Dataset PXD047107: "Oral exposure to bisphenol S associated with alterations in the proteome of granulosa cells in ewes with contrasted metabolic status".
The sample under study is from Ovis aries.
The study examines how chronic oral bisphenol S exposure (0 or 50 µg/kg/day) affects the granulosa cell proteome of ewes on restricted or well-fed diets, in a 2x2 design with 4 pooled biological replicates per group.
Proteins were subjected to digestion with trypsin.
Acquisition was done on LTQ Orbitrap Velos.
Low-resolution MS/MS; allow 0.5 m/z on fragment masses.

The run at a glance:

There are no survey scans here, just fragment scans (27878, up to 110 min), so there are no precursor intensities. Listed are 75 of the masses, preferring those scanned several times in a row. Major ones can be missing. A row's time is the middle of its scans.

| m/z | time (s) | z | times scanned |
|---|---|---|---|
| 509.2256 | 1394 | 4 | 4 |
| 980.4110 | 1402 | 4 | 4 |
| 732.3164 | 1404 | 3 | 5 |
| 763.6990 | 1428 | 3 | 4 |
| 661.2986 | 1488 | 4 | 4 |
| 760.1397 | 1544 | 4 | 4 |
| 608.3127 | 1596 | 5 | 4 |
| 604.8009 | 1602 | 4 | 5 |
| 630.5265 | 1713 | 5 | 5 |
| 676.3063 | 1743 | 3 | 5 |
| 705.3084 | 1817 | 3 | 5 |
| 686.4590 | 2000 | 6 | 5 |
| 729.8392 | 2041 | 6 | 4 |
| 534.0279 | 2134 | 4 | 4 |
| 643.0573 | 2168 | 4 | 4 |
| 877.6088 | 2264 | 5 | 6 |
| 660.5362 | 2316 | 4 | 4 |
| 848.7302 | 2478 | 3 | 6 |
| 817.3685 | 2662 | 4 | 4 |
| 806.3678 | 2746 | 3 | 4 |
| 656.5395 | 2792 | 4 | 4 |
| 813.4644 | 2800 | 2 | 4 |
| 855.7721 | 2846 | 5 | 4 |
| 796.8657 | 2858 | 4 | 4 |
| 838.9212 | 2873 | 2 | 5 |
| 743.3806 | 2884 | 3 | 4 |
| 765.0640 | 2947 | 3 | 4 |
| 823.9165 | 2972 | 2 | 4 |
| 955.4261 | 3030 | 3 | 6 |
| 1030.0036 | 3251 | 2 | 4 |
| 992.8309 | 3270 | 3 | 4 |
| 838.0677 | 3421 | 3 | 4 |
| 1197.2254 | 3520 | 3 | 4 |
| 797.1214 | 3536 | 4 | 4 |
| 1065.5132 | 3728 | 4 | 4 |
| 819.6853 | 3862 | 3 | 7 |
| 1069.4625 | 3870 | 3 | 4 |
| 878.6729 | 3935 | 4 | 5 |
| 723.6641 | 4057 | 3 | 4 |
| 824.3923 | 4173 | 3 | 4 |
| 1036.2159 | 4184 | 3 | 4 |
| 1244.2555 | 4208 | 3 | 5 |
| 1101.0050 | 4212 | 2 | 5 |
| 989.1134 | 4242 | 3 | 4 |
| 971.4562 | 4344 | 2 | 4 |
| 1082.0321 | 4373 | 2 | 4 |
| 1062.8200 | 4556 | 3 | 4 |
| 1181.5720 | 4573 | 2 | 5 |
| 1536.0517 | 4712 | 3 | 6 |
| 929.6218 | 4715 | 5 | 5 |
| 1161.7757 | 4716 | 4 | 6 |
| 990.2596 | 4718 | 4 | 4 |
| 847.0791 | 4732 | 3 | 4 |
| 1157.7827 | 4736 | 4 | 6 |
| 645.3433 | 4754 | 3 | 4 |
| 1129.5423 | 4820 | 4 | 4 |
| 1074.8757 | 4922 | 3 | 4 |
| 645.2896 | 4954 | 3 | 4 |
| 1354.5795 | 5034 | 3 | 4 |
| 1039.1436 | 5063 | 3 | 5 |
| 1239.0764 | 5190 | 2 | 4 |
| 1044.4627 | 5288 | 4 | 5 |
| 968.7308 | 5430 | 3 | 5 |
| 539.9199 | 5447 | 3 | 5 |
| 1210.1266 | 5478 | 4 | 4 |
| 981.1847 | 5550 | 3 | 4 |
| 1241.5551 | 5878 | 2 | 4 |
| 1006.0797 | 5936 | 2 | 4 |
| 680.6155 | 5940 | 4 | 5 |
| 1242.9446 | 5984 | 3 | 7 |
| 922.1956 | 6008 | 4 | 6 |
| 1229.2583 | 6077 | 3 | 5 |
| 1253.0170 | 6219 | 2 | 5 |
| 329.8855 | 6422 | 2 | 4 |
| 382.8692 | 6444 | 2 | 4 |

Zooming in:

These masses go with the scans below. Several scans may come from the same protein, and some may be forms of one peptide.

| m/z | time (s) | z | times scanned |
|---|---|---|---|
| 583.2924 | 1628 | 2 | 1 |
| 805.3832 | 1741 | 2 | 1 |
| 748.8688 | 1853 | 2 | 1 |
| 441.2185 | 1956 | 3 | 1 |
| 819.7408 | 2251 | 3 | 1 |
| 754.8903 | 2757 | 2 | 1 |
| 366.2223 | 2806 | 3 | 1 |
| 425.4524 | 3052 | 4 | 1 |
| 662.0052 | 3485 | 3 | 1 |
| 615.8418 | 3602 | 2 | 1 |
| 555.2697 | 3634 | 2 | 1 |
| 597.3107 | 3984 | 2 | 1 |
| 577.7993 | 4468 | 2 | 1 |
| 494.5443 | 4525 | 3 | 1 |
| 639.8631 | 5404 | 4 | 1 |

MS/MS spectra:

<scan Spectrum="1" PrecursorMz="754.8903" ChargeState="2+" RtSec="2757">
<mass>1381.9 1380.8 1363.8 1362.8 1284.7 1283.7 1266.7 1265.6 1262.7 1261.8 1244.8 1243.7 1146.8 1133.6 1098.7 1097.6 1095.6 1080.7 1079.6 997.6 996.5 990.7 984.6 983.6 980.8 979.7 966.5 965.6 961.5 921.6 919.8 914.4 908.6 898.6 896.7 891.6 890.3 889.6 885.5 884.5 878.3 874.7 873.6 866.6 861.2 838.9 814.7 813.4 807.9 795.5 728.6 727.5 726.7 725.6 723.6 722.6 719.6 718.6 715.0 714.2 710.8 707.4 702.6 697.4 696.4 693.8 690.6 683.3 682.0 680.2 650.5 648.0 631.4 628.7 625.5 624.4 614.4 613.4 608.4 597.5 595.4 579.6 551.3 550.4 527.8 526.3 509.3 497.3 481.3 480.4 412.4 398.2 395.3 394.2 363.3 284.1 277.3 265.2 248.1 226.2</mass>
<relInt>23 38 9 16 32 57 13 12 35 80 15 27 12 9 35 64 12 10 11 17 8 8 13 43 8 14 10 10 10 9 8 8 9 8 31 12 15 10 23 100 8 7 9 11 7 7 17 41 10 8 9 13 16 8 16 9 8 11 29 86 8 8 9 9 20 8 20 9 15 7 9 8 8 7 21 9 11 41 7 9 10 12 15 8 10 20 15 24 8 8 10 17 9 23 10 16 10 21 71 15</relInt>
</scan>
Peptide call: KPWNVASLSYDTK
ID confidence: 0.99
Protein: Complement component C9 (JEQ12_006902, A0A835ZRX6)
Assigned peaks:
b2 226.2
y2 248.1
y3 363.3
b3-H2O 394.2
b3 412.4
b4-NH3 or y4-NH3 509.3
y4 or b4 526.3
y5-H2O 595.4
a5 597.5
b5-NH3 608.4
y5 613.4
y5 isotope 614.4
b5 625.5
b6 696.4
b6 isotope 697.4
y7-H2O 795.5
y7 813.4
y8 884.5
y8 isotope 885.5
b8 896.7
b9-H2O or y9-H2O 965.6
y9 983.6
y9 isotope 984.6
y10-H2O 1079.6
y10 1097.6
y10 isotope 1098.7
b10 1146.8
b11-H2O 1243.7
b11-H2O isotope 1244.8
b11 1261.8
b11 isotope 1262.7
y11-NH3 1266.7
y11 1283.7
y11 isotope 1284.7
b12 1362.8
b12 isotope 1363.8
y12 1380.8
y12 isotope 1381.9

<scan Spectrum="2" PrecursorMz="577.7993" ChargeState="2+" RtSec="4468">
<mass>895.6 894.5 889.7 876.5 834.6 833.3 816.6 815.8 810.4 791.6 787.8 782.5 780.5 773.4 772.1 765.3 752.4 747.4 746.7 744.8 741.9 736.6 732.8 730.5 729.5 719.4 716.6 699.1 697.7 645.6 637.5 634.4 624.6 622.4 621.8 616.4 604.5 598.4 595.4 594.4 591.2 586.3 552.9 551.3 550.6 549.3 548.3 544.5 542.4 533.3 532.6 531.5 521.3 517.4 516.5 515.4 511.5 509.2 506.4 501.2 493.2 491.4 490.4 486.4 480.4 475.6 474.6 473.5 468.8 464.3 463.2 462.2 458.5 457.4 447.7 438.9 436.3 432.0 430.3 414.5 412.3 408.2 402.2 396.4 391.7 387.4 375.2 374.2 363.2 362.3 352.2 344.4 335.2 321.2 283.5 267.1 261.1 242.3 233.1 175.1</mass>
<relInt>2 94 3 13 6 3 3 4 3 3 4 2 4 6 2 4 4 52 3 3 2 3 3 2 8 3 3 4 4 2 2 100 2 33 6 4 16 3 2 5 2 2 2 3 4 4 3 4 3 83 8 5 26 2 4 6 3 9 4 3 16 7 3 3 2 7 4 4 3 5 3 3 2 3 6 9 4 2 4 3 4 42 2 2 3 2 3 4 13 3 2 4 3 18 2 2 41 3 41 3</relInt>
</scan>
Peptide call: FLFLTPDC[Propionamide]K
ID confidence: 0.75
Protein: Thiol proteinase inhibitor (JEQ12_001510, A0A6P3E6V8), if the peptide is right
Assigned peaks:
a2 233.1
b2 261.1
y2 321.2
b3 408.2
y3 436.3
y7-H2O²⁺ 438.9
b4 521.3
y4 533.3
b5-H2O 604.5
b5 622.4
y5 634.4
y6 747.4
y7-H2O 876.5
y7 894.5
y7 isotope 895.6

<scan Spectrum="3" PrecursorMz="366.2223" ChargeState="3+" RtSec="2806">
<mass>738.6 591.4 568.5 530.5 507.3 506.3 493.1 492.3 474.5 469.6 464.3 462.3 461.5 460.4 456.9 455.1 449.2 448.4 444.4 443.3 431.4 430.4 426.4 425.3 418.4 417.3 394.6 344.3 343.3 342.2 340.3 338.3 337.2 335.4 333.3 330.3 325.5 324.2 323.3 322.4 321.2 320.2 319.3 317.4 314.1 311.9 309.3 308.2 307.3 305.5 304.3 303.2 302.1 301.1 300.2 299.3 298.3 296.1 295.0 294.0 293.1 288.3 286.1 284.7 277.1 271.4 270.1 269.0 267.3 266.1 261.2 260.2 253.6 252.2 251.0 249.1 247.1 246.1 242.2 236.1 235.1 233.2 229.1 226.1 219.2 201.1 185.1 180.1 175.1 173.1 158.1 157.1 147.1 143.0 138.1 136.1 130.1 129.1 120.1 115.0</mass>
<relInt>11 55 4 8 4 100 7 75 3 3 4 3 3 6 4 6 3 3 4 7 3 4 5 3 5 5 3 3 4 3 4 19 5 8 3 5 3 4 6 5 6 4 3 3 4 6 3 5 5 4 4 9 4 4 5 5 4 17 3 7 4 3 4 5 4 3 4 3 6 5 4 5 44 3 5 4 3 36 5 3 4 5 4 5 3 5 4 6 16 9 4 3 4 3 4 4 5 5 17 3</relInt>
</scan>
Peptide call: KYSIVFIAR
ID confidence: 0.99
Protein: Thiol proteinase inhibitor (JEQ12_001510, A0A6P3E6V8)
Assigned peaks:
imm F 120.1
imm Y 136.1
y1 175.1
y2 246.1
y4²⁺ 253.6
b5²⁺ 296.1
y5²⁺ 303.2
b4 492.3
b4 isotope 493.1
y4 506.3
y4 isotope 507.3
b5 591.4
b6 738.6

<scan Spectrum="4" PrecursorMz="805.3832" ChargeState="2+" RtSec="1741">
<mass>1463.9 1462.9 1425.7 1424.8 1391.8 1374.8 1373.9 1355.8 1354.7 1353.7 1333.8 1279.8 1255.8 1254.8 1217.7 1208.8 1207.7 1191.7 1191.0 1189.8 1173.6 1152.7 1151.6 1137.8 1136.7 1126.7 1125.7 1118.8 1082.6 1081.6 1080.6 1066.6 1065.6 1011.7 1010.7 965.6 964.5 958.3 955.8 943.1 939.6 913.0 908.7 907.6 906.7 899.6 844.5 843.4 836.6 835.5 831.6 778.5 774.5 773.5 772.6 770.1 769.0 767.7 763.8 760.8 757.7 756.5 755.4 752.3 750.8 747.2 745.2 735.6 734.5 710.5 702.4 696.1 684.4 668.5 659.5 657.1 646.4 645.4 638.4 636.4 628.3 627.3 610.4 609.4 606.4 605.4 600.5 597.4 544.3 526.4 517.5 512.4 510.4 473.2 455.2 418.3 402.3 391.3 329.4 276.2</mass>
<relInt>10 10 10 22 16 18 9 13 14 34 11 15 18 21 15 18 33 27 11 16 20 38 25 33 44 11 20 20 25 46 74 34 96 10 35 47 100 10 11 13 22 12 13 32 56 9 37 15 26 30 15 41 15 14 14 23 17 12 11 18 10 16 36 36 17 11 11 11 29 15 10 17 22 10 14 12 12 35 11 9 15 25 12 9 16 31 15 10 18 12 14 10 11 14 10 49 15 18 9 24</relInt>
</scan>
Peptide call: DSAQAATGEC[Carbamidomethyl]TVTVAK picked at isotope +1
ID confidence: 0.99
Protein: Thiol proteinase inhibitor (JEQ12_001510, A0A6P3E6V8)
Assigned peaks:
b4 402.3
y4 418.3
b5-H2O 455.2
b5 473.2
y5 517.5
b6 544.3
y6-H2O 600.5
b7-H2O 627.3
b7 645.4
b7 isotope 646.4
y13²⁺ 668.5
b8-H2O 684.4
b8 702.4
y7 778.5
b9 831.6
y8 907.6
y8 isotope 908.7
y9 964.5
y9 isotope 965.6
y10 1065.6
y10 isotope 1066.6
y11 1136.7
y11 isotope 1137.8
b12-H2O 1173.6
b12 1191.7
y12 1207.7
y12 isotope 1208.8
b14 1391.8
b15 1462.9
b15 isotope 1463.9

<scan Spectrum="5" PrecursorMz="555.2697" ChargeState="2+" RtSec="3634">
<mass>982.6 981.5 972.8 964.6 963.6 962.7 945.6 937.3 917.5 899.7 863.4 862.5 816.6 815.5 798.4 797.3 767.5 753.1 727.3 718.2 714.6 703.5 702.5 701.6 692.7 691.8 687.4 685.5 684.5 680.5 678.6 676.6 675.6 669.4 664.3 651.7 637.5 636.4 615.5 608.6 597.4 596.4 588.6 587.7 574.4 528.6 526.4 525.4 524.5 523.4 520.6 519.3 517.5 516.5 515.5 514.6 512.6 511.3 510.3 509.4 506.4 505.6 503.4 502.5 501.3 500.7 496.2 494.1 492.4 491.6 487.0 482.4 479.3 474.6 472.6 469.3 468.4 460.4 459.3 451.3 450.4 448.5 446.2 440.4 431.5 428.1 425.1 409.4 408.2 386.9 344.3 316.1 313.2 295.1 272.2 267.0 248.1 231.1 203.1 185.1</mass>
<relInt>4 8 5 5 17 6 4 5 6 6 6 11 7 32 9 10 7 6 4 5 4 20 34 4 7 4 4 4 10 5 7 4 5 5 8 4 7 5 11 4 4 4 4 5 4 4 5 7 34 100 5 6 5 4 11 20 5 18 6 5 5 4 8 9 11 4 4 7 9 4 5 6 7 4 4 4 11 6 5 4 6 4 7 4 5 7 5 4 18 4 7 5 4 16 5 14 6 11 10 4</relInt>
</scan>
Peptide call: not identified

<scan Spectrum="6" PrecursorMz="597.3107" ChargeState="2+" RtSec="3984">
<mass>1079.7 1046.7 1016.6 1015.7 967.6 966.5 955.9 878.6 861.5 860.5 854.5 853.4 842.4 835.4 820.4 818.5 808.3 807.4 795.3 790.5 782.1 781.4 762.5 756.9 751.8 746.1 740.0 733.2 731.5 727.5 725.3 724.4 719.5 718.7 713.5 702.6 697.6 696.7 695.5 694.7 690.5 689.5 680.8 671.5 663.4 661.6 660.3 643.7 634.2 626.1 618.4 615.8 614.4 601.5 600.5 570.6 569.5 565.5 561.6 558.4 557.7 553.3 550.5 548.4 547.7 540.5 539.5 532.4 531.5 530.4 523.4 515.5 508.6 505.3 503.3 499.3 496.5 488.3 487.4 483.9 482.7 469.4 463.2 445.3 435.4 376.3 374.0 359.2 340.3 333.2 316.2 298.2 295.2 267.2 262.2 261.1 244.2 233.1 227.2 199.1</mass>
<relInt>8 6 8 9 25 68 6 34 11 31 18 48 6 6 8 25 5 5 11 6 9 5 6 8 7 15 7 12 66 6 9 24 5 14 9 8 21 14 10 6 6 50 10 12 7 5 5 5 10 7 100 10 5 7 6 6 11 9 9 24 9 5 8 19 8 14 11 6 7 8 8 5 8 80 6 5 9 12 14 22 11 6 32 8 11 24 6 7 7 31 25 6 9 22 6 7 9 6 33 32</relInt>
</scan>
Peptide call: SDIFLLENSR
ID confidence: 0.99
Protein: Serglycin (SRGN, A0AC11BDK6)
Assigned peaks:
y2-H2O 244.2
y2 262.2
b3-H2O 298.2
b3 316.2
y3-NH3 359.2
y3 376.3
a4 435.4
b4-H2O 445.3
b4 463.2
y8²⁺ 496.5
y4 505.3
a5 548.4
b5-H2O 558.4
y5 618.4
b6-H2O 671.5
b6 689.5
b6 isotope 690.5
y6-H2O 713.5
y6 731.5
a7 790.5
b7 818.5
y7 878.6

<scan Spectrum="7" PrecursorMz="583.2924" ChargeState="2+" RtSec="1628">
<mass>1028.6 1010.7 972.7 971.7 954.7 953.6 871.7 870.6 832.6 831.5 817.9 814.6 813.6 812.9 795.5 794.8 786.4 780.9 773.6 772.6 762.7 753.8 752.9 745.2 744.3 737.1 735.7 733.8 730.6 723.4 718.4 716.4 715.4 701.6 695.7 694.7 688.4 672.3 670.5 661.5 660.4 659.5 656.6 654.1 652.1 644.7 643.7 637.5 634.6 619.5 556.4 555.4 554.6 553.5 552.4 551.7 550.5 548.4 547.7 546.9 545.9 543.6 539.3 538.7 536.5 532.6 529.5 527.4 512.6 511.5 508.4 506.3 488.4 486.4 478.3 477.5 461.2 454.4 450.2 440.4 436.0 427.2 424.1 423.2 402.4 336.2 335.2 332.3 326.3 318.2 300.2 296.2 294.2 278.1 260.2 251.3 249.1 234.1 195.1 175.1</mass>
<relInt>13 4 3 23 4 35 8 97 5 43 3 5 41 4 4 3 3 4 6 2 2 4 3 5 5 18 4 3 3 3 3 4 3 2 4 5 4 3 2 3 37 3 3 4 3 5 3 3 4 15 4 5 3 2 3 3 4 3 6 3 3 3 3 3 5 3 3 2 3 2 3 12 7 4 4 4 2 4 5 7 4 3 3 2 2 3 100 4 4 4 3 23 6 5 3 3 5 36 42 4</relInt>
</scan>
Peptide call: HGTPLPIDC[Carbamidomethyl]R
ID confidence: 0.99
Protein: Complement component C9 (JEQ12_006902, A0A835ZRX6)
Assigned peaks:
y1 175.1
b2 195.1
b3-H2O 278.1
b3 296.2
y2 335.2
y3 450.2
b5-H2O 488.4
b5 506.3
y5 660.4
y5 isotope 661.5
b7 716.4
y6 773.6
b8-H2O 813.6
b8-H2O isotope 814.6
b8 831.5
b8 isotope 832.6
y7 870.6
y7 isotope 871.7
y8 971.7
y8 isotope 972.7
y9 1028.6

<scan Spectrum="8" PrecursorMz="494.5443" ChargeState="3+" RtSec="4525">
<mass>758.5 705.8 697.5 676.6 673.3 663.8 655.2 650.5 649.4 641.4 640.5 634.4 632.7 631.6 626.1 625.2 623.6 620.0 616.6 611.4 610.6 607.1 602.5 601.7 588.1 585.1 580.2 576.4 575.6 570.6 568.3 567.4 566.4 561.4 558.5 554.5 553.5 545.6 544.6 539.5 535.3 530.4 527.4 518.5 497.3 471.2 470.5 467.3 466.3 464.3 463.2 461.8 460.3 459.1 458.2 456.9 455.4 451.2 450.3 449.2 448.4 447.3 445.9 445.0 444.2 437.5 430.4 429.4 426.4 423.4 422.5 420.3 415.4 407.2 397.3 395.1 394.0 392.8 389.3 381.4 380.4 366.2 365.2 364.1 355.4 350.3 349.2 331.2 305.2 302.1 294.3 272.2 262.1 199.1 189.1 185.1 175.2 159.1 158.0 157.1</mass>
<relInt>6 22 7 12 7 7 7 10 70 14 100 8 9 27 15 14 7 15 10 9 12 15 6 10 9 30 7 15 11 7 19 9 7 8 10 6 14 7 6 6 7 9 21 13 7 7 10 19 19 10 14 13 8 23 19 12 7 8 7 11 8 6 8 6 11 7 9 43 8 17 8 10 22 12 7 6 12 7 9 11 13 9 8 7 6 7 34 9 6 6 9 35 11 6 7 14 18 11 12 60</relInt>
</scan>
Peptide call: unassigned

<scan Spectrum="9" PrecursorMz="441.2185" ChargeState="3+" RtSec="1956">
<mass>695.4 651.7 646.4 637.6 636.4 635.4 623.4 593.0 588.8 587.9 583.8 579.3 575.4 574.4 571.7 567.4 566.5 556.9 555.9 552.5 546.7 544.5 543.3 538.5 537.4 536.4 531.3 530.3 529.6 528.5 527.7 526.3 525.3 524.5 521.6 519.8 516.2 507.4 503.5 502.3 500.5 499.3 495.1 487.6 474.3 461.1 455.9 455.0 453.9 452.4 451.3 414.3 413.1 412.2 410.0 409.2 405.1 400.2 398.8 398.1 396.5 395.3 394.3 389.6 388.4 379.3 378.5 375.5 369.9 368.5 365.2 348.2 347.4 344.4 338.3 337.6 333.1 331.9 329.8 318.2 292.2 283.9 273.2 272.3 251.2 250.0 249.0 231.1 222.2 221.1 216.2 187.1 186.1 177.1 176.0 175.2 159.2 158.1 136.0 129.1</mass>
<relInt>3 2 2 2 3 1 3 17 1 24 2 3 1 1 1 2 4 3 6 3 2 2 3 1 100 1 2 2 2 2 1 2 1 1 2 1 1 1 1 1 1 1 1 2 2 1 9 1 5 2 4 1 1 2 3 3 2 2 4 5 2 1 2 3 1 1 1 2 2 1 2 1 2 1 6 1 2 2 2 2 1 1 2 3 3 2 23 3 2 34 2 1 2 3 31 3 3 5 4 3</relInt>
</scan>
Peptide call: FTYSKEDIYR
ID confidence: 0.99
Protein: Complement component C9 (JEQ12_006902, A0A835ZRX6)
Assigned peaks:
imm Y 136.0
y1-NH3 158.1
y1 175.2
a2 221.1
b2-H2O 231.1
b2 249.0
y2 338.3
y3 451.3
y3 isotope 452.4
y7²⁺ 455.9
y8²⁺ 537.4
y9²⁺ 587.9
y5 695.4

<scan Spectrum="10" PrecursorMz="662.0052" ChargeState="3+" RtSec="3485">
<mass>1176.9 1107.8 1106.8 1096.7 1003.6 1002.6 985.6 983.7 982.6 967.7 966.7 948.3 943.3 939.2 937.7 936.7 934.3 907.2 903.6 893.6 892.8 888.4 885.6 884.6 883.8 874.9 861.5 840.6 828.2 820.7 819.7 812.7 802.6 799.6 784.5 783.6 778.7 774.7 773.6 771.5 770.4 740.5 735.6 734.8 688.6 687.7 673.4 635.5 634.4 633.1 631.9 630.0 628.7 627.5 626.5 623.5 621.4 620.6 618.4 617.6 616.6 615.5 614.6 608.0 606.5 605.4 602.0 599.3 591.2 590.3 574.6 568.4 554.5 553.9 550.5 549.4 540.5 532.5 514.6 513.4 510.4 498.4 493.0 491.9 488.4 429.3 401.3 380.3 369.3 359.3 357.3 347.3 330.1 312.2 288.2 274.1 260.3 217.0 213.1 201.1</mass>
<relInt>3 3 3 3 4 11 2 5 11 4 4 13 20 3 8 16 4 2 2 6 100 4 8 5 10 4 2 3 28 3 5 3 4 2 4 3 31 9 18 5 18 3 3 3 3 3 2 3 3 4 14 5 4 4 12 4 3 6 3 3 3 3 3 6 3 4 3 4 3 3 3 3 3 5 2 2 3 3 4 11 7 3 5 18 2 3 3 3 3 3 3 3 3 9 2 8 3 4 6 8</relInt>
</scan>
Peptide call: VTEVSRTDNPDIFYSLK
ID confidence: 0.99
Protein: Thiol proteinase inhibitor (JEQ12_001510, A0A6P3E6V8)
Assigned peaks:
y2 260.3
b3-H2O 312.2
y3 347.3
b4 429.3
y8²⁺ 491.9
y4 510.4
y6 770.4
y6 isotope 771.5
b7 773.6
b7 isotope 774.7
y13²⁺ 778.7
y14²⁺ 828.2
y7 885.6
y15²⁺ 892.8
y16²⁺ 943.3
y8 982.6
y8 isotope 983.7
b9 1002.6
b9 isotope 1003.6
y9 1096.7

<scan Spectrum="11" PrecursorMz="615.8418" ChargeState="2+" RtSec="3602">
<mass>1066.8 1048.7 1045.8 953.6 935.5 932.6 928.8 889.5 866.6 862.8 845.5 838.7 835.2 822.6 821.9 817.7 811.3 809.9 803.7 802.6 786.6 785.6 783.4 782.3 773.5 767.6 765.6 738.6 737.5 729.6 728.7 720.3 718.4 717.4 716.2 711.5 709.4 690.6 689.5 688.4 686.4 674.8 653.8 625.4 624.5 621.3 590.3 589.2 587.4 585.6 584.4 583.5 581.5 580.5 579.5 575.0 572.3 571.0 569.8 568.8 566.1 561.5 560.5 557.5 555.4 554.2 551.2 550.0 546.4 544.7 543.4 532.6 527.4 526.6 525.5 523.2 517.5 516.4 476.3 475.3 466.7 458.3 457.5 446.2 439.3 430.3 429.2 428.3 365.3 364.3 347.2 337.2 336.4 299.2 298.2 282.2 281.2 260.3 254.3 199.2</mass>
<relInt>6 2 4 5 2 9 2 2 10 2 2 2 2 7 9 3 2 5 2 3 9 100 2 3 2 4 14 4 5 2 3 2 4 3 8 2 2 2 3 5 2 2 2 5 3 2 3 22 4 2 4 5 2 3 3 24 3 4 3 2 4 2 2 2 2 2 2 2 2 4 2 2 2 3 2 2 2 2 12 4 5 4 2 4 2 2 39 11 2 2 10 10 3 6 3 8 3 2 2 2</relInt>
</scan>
Peptide call: QGLM[Oxidation]PVLESLK
ID confidence: 0.99
Protein: Apolipoprotein A1 (APOA1, A0AC11CS51)
Assigned peaks:
b3-H2O 281.2
b3-NH3 282.2
b3 299.2
y3 347.2
b4-H2O 428.3
b4-NH3 429.2
b4-NH3 isotope 430.3
b4 446.2
y4-H2O 458.3
y4 476.3
y5-NH3 572.3
y5 589.2
y5 isotope 590.3
y6 688.4
y6 isotope 689.5
b7-H2O 737.5
y7 785.6
y7 isotope 786.6
y8 932.6
b9-H2O 953.6

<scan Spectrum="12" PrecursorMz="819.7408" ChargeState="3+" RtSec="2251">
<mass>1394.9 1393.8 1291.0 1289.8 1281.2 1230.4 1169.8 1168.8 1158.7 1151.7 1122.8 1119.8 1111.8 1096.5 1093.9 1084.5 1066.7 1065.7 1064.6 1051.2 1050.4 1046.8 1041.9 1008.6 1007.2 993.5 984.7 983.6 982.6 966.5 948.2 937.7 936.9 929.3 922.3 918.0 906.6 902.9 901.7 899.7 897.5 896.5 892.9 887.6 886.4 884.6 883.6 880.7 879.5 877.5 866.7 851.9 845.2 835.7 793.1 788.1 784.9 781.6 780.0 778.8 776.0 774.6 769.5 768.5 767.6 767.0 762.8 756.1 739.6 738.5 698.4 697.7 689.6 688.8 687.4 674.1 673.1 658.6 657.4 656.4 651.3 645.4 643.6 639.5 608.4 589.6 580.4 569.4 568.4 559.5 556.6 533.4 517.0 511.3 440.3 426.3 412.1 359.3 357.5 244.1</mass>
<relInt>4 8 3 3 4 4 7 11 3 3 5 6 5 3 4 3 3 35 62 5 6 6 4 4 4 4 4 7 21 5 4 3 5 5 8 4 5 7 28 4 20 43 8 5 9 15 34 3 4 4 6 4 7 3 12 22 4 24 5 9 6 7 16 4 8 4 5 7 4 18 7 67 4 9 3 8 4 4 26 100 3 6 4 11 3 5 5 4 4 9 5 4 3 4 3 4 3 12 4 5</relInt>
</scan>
Peptide call: GRPQEAGAEPAPQGEVNLPAESPR
ID confidence: 0.99
Protein: Thiol proteinase inhibitor (JEQ12_001510, A0A6P3E6V8)
Assigned peaks:
y3 359.3
y5 559.5
b5 568.4
b6 639.5
b13²⁺ 645.4
y6 656.4
y6 isotope 657.4
b14²⁺ 674.1
y13²⁺ 697.7
b15²⁺ 738.5
b8 767.6
b8 isotope 768.5
y7 769.5
y15²⁺ 781.6
b16²⁺ 788.1
b9-NH3 879.5
y8 883.6
y8 isotope 884.6
b9 896.5
b9 isotope 897.5
b18²⁺ 901.7
y9 982.6
y9 isotope 983.6
b11 1064.6
b11 isotope 1065.7
y10 1111.8
y22²⁺ 1122.8
y11-NH3 1151.7
y11 1168.8
y11 isotope 1169.8
b13 1289.8
b13 isotope 1291.0
y13 1393.8
y13 isotope 1394.9

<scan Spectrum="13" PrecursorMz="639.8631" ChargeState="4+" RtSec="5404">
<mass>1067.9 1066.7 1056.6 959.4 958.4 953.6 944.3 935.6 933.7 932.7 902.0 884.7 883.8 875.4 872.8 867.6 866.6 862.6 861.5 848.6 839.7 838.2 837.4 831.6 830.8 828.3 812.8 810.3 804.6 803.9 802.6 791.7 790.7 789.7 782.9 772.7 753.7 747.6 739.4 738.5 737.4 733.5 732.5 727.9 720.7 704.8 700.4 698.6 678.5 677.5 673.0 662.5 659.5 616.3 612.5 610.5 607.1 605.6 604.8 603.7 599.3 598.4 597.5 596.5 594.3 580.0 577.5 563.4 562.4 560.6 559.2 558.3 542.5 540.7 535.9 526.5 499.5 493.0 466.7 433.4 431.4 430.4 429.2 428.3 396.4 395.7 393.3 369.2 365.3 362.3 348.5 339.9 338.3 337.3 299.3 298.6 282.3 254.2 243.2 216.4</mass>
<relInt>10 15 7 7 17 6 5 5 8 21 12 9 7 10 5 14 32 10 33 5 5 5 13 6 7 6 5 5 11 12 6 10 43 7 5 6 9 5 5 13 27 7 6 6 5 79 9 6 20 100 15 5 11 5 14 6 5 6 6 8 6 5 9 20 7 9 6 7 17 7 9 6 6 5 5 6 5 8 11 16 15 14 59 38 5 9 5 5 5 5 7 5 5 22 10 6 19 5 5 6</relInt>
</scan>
Peptide call: QGLM[Oxidation]PVLESLKVSILAAIDEASKK
ID confidence: 0.99
Protein: Apolipoprotein A1 (APOA1, A0AC11CS51)
Assigned peaks:
b3 299.3
y3 362.3
b4-H2O 428.3
b4-NH3 429.2
b4-NH3 isotope 430.4
y8²⁺ 431.4
y4 433.4
y5 562.4
y5 isotope 563.4
y11²⁺ 580.0
y13²⁺ 673.0
y6 677.5
y6 isotope 678.5
y20³⁺ 704.8
y21³⁺ 753.7
y7 790.7
y7 isotope 791.7
y16²⁺ 837.4
b16²⁺ 848.6
y8 861.5
y8 isotope 862.6
b8-H2O 866.6
y17²⁺ 902.0
y9 932.7
y9 isotope 933.7
b9-H2O 953.6
y18²⁺ 958.4
b10-H2O 1066.7

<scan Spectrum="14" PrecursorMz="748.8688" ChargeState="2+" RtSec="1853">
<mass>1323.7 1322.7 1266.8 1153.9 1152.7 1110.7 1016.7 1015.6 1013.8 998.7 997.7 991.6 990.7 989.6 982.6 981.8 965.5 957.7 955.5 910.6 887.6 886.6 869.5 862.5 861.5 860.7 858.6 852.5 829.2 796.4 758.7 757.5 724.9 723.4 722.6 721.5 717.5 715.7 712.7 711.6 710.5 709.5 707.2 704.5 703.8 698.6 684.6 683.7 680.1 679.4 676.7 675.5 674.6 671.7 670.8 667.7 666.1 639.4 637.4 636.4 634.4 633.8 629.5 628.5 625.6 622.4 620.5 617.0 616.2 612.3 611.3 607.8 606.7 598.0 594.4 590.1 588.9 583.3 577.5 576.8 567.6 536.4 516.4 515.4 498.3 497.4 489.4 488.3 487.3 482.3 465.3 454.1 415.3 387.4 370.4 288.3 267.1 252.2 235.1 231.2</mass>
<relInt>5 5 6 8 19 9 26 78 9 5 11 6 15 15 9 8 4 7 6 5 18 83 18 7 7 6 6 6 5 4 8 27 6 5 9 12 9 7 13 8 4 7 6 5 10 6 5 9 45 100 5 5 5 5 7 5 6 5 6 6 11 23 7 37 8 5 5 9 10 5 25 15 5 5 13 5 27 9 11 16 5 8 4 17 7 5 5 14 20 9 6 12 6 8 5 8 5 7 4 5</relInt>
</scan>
Peptide call: TENHEEEIQVLR
ID confidence: 0.99
Protein: Complement component C9 (JEQ12_006902, A0A835ZRX6)
Assigned peaks:
b2 231.2
y2 288.3
y3 387.4
b4-NH3 465.3
b4 482.3
y4-H2O 497.4
y4-NH3 498.3
y4 515.4
y4 isotope 516.4
a5 583.3
b5 611.3
b5 isotope 612.3
y5 628.5
y5 isotope 629.5
y10²⁺ 633.8
y6 757.5
y6 isotope 758.7
y7-NH3 or b7 869.5
y7 886.6
y7 isotope 887.6
b8-NH3 965.5
b8 982.6
y8-H2O 997.7
y8 1015.6
y8 isotope 1016.7
b9 1110.7
y9 1152.7
y9 isotope 1153.9
y10 1266.8
b11 1322.7
b11 isotope 1323.7

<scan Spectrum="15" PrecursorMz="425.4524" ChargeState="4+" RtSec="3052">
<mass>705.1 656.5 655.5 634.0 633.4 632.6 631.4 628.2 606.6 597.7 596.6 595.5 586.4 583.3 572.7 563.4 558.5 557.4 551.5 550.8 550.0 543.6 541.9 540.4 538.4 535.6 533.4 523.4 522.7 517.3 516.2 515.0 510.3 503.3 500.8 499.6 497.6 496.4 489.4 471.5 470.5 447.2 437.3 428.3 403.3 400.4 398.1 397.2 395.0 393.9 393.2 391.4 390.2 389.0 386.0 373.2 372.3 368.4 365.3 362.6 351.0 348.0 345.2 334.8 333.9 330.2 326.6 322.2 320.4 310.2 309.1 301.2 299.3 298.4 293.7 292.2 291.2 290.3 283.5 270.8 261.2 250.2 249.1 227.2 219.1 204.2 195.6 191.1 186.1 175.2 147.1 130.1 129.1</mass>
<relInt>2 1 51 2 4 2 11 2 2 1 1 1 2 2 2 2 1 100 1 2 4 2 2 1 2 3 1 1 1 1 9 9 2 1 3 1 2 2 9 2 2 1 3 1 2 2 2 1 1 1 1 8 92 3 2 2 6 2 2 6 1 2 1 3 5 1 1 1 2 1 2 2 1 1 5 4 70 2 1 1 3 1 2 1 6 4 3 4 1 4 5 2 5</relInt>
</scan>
Peptide call: no reliable match

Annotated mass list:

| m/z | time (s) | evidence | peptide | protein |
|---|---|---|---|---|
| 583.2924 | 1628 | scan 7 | HGTPLPIDC[Carbamidomethyl]R | Complement component C9 (A0A835ZRX6) |
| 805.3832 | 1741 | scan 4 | DSAQAATGEC[Carbamidomethyl]TVTVAK picked at isotope +1 | Thiol proteinase inhibitor (A0A6P3E6V8) |
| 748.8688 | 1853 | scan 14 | TENHEEEIQVLR | Complement component C9 (A0A835ZRX6) |
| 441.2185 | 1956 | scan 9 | FTYSKEDIYR | Complement component C9 (A0A835ZRX6) |
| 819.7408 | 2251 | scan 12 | GRPQEAGAEPAPQGEVNLPAESPR | Thiol proteinase inhibitor (A0A6P3E6V8) |
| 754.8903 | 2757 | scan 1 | KPWNVASLSYDTK | Complement component C9 (A0A835ZRX6) |
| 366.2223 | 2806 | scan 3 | KYSIVFIAR | Thiol proteinase inhibitor (A0A6P3E6V8) |
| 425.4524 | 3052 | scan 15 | not assigned | - |
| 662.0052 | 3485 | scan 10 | VTEVSRTDNPDIFYSLK | Thiol proteinase inhibitor (A0A6P3E6V8) |
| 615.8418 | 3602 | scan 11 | QGLM[Oxidation]PVLESLK | APOA1 |
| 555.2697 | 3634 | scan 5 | not assigned | - |
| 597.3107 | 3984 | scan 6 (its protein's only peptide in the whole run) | SDIFLLENSR | SRGN (rests on one peptide) |
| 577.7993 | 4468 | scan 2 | FLFLTPDC[Propionamide]K (uncertain) | Thiol proteinase inhibitor (A0A6P3E6V8), if the peptide is right |
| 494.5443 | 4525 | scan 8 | not assigned | - |
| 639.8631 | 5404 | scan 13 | QGLM[Oxidation]PVLESLKVSILAAIDEASKK | APOA1 |

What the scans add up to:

- Scans 1, 7, 9 and 14: 4 peptides of Complement component C9 (JEQ12_006902, A0A835ZRX6). These scans cover residues 33-42, 193-205, 212-223 and 277-286 of its 548 residues.
- Scans 3, 4, 10 and 12: 4 peptides of Thiol proteinase inhibitor (JEQ12_001510, A0A6P3E6V8). These scans cover residues 58-74, 97-112, 315-323 and 410-433 of its 436 residues. Scan 2 may belong here too.
- Scans 11 and 13: 2 peptides of Apolipoprotein A1 (APOA1, A0AC11CS51). These scans cover residues 223-246 of its 250 residues.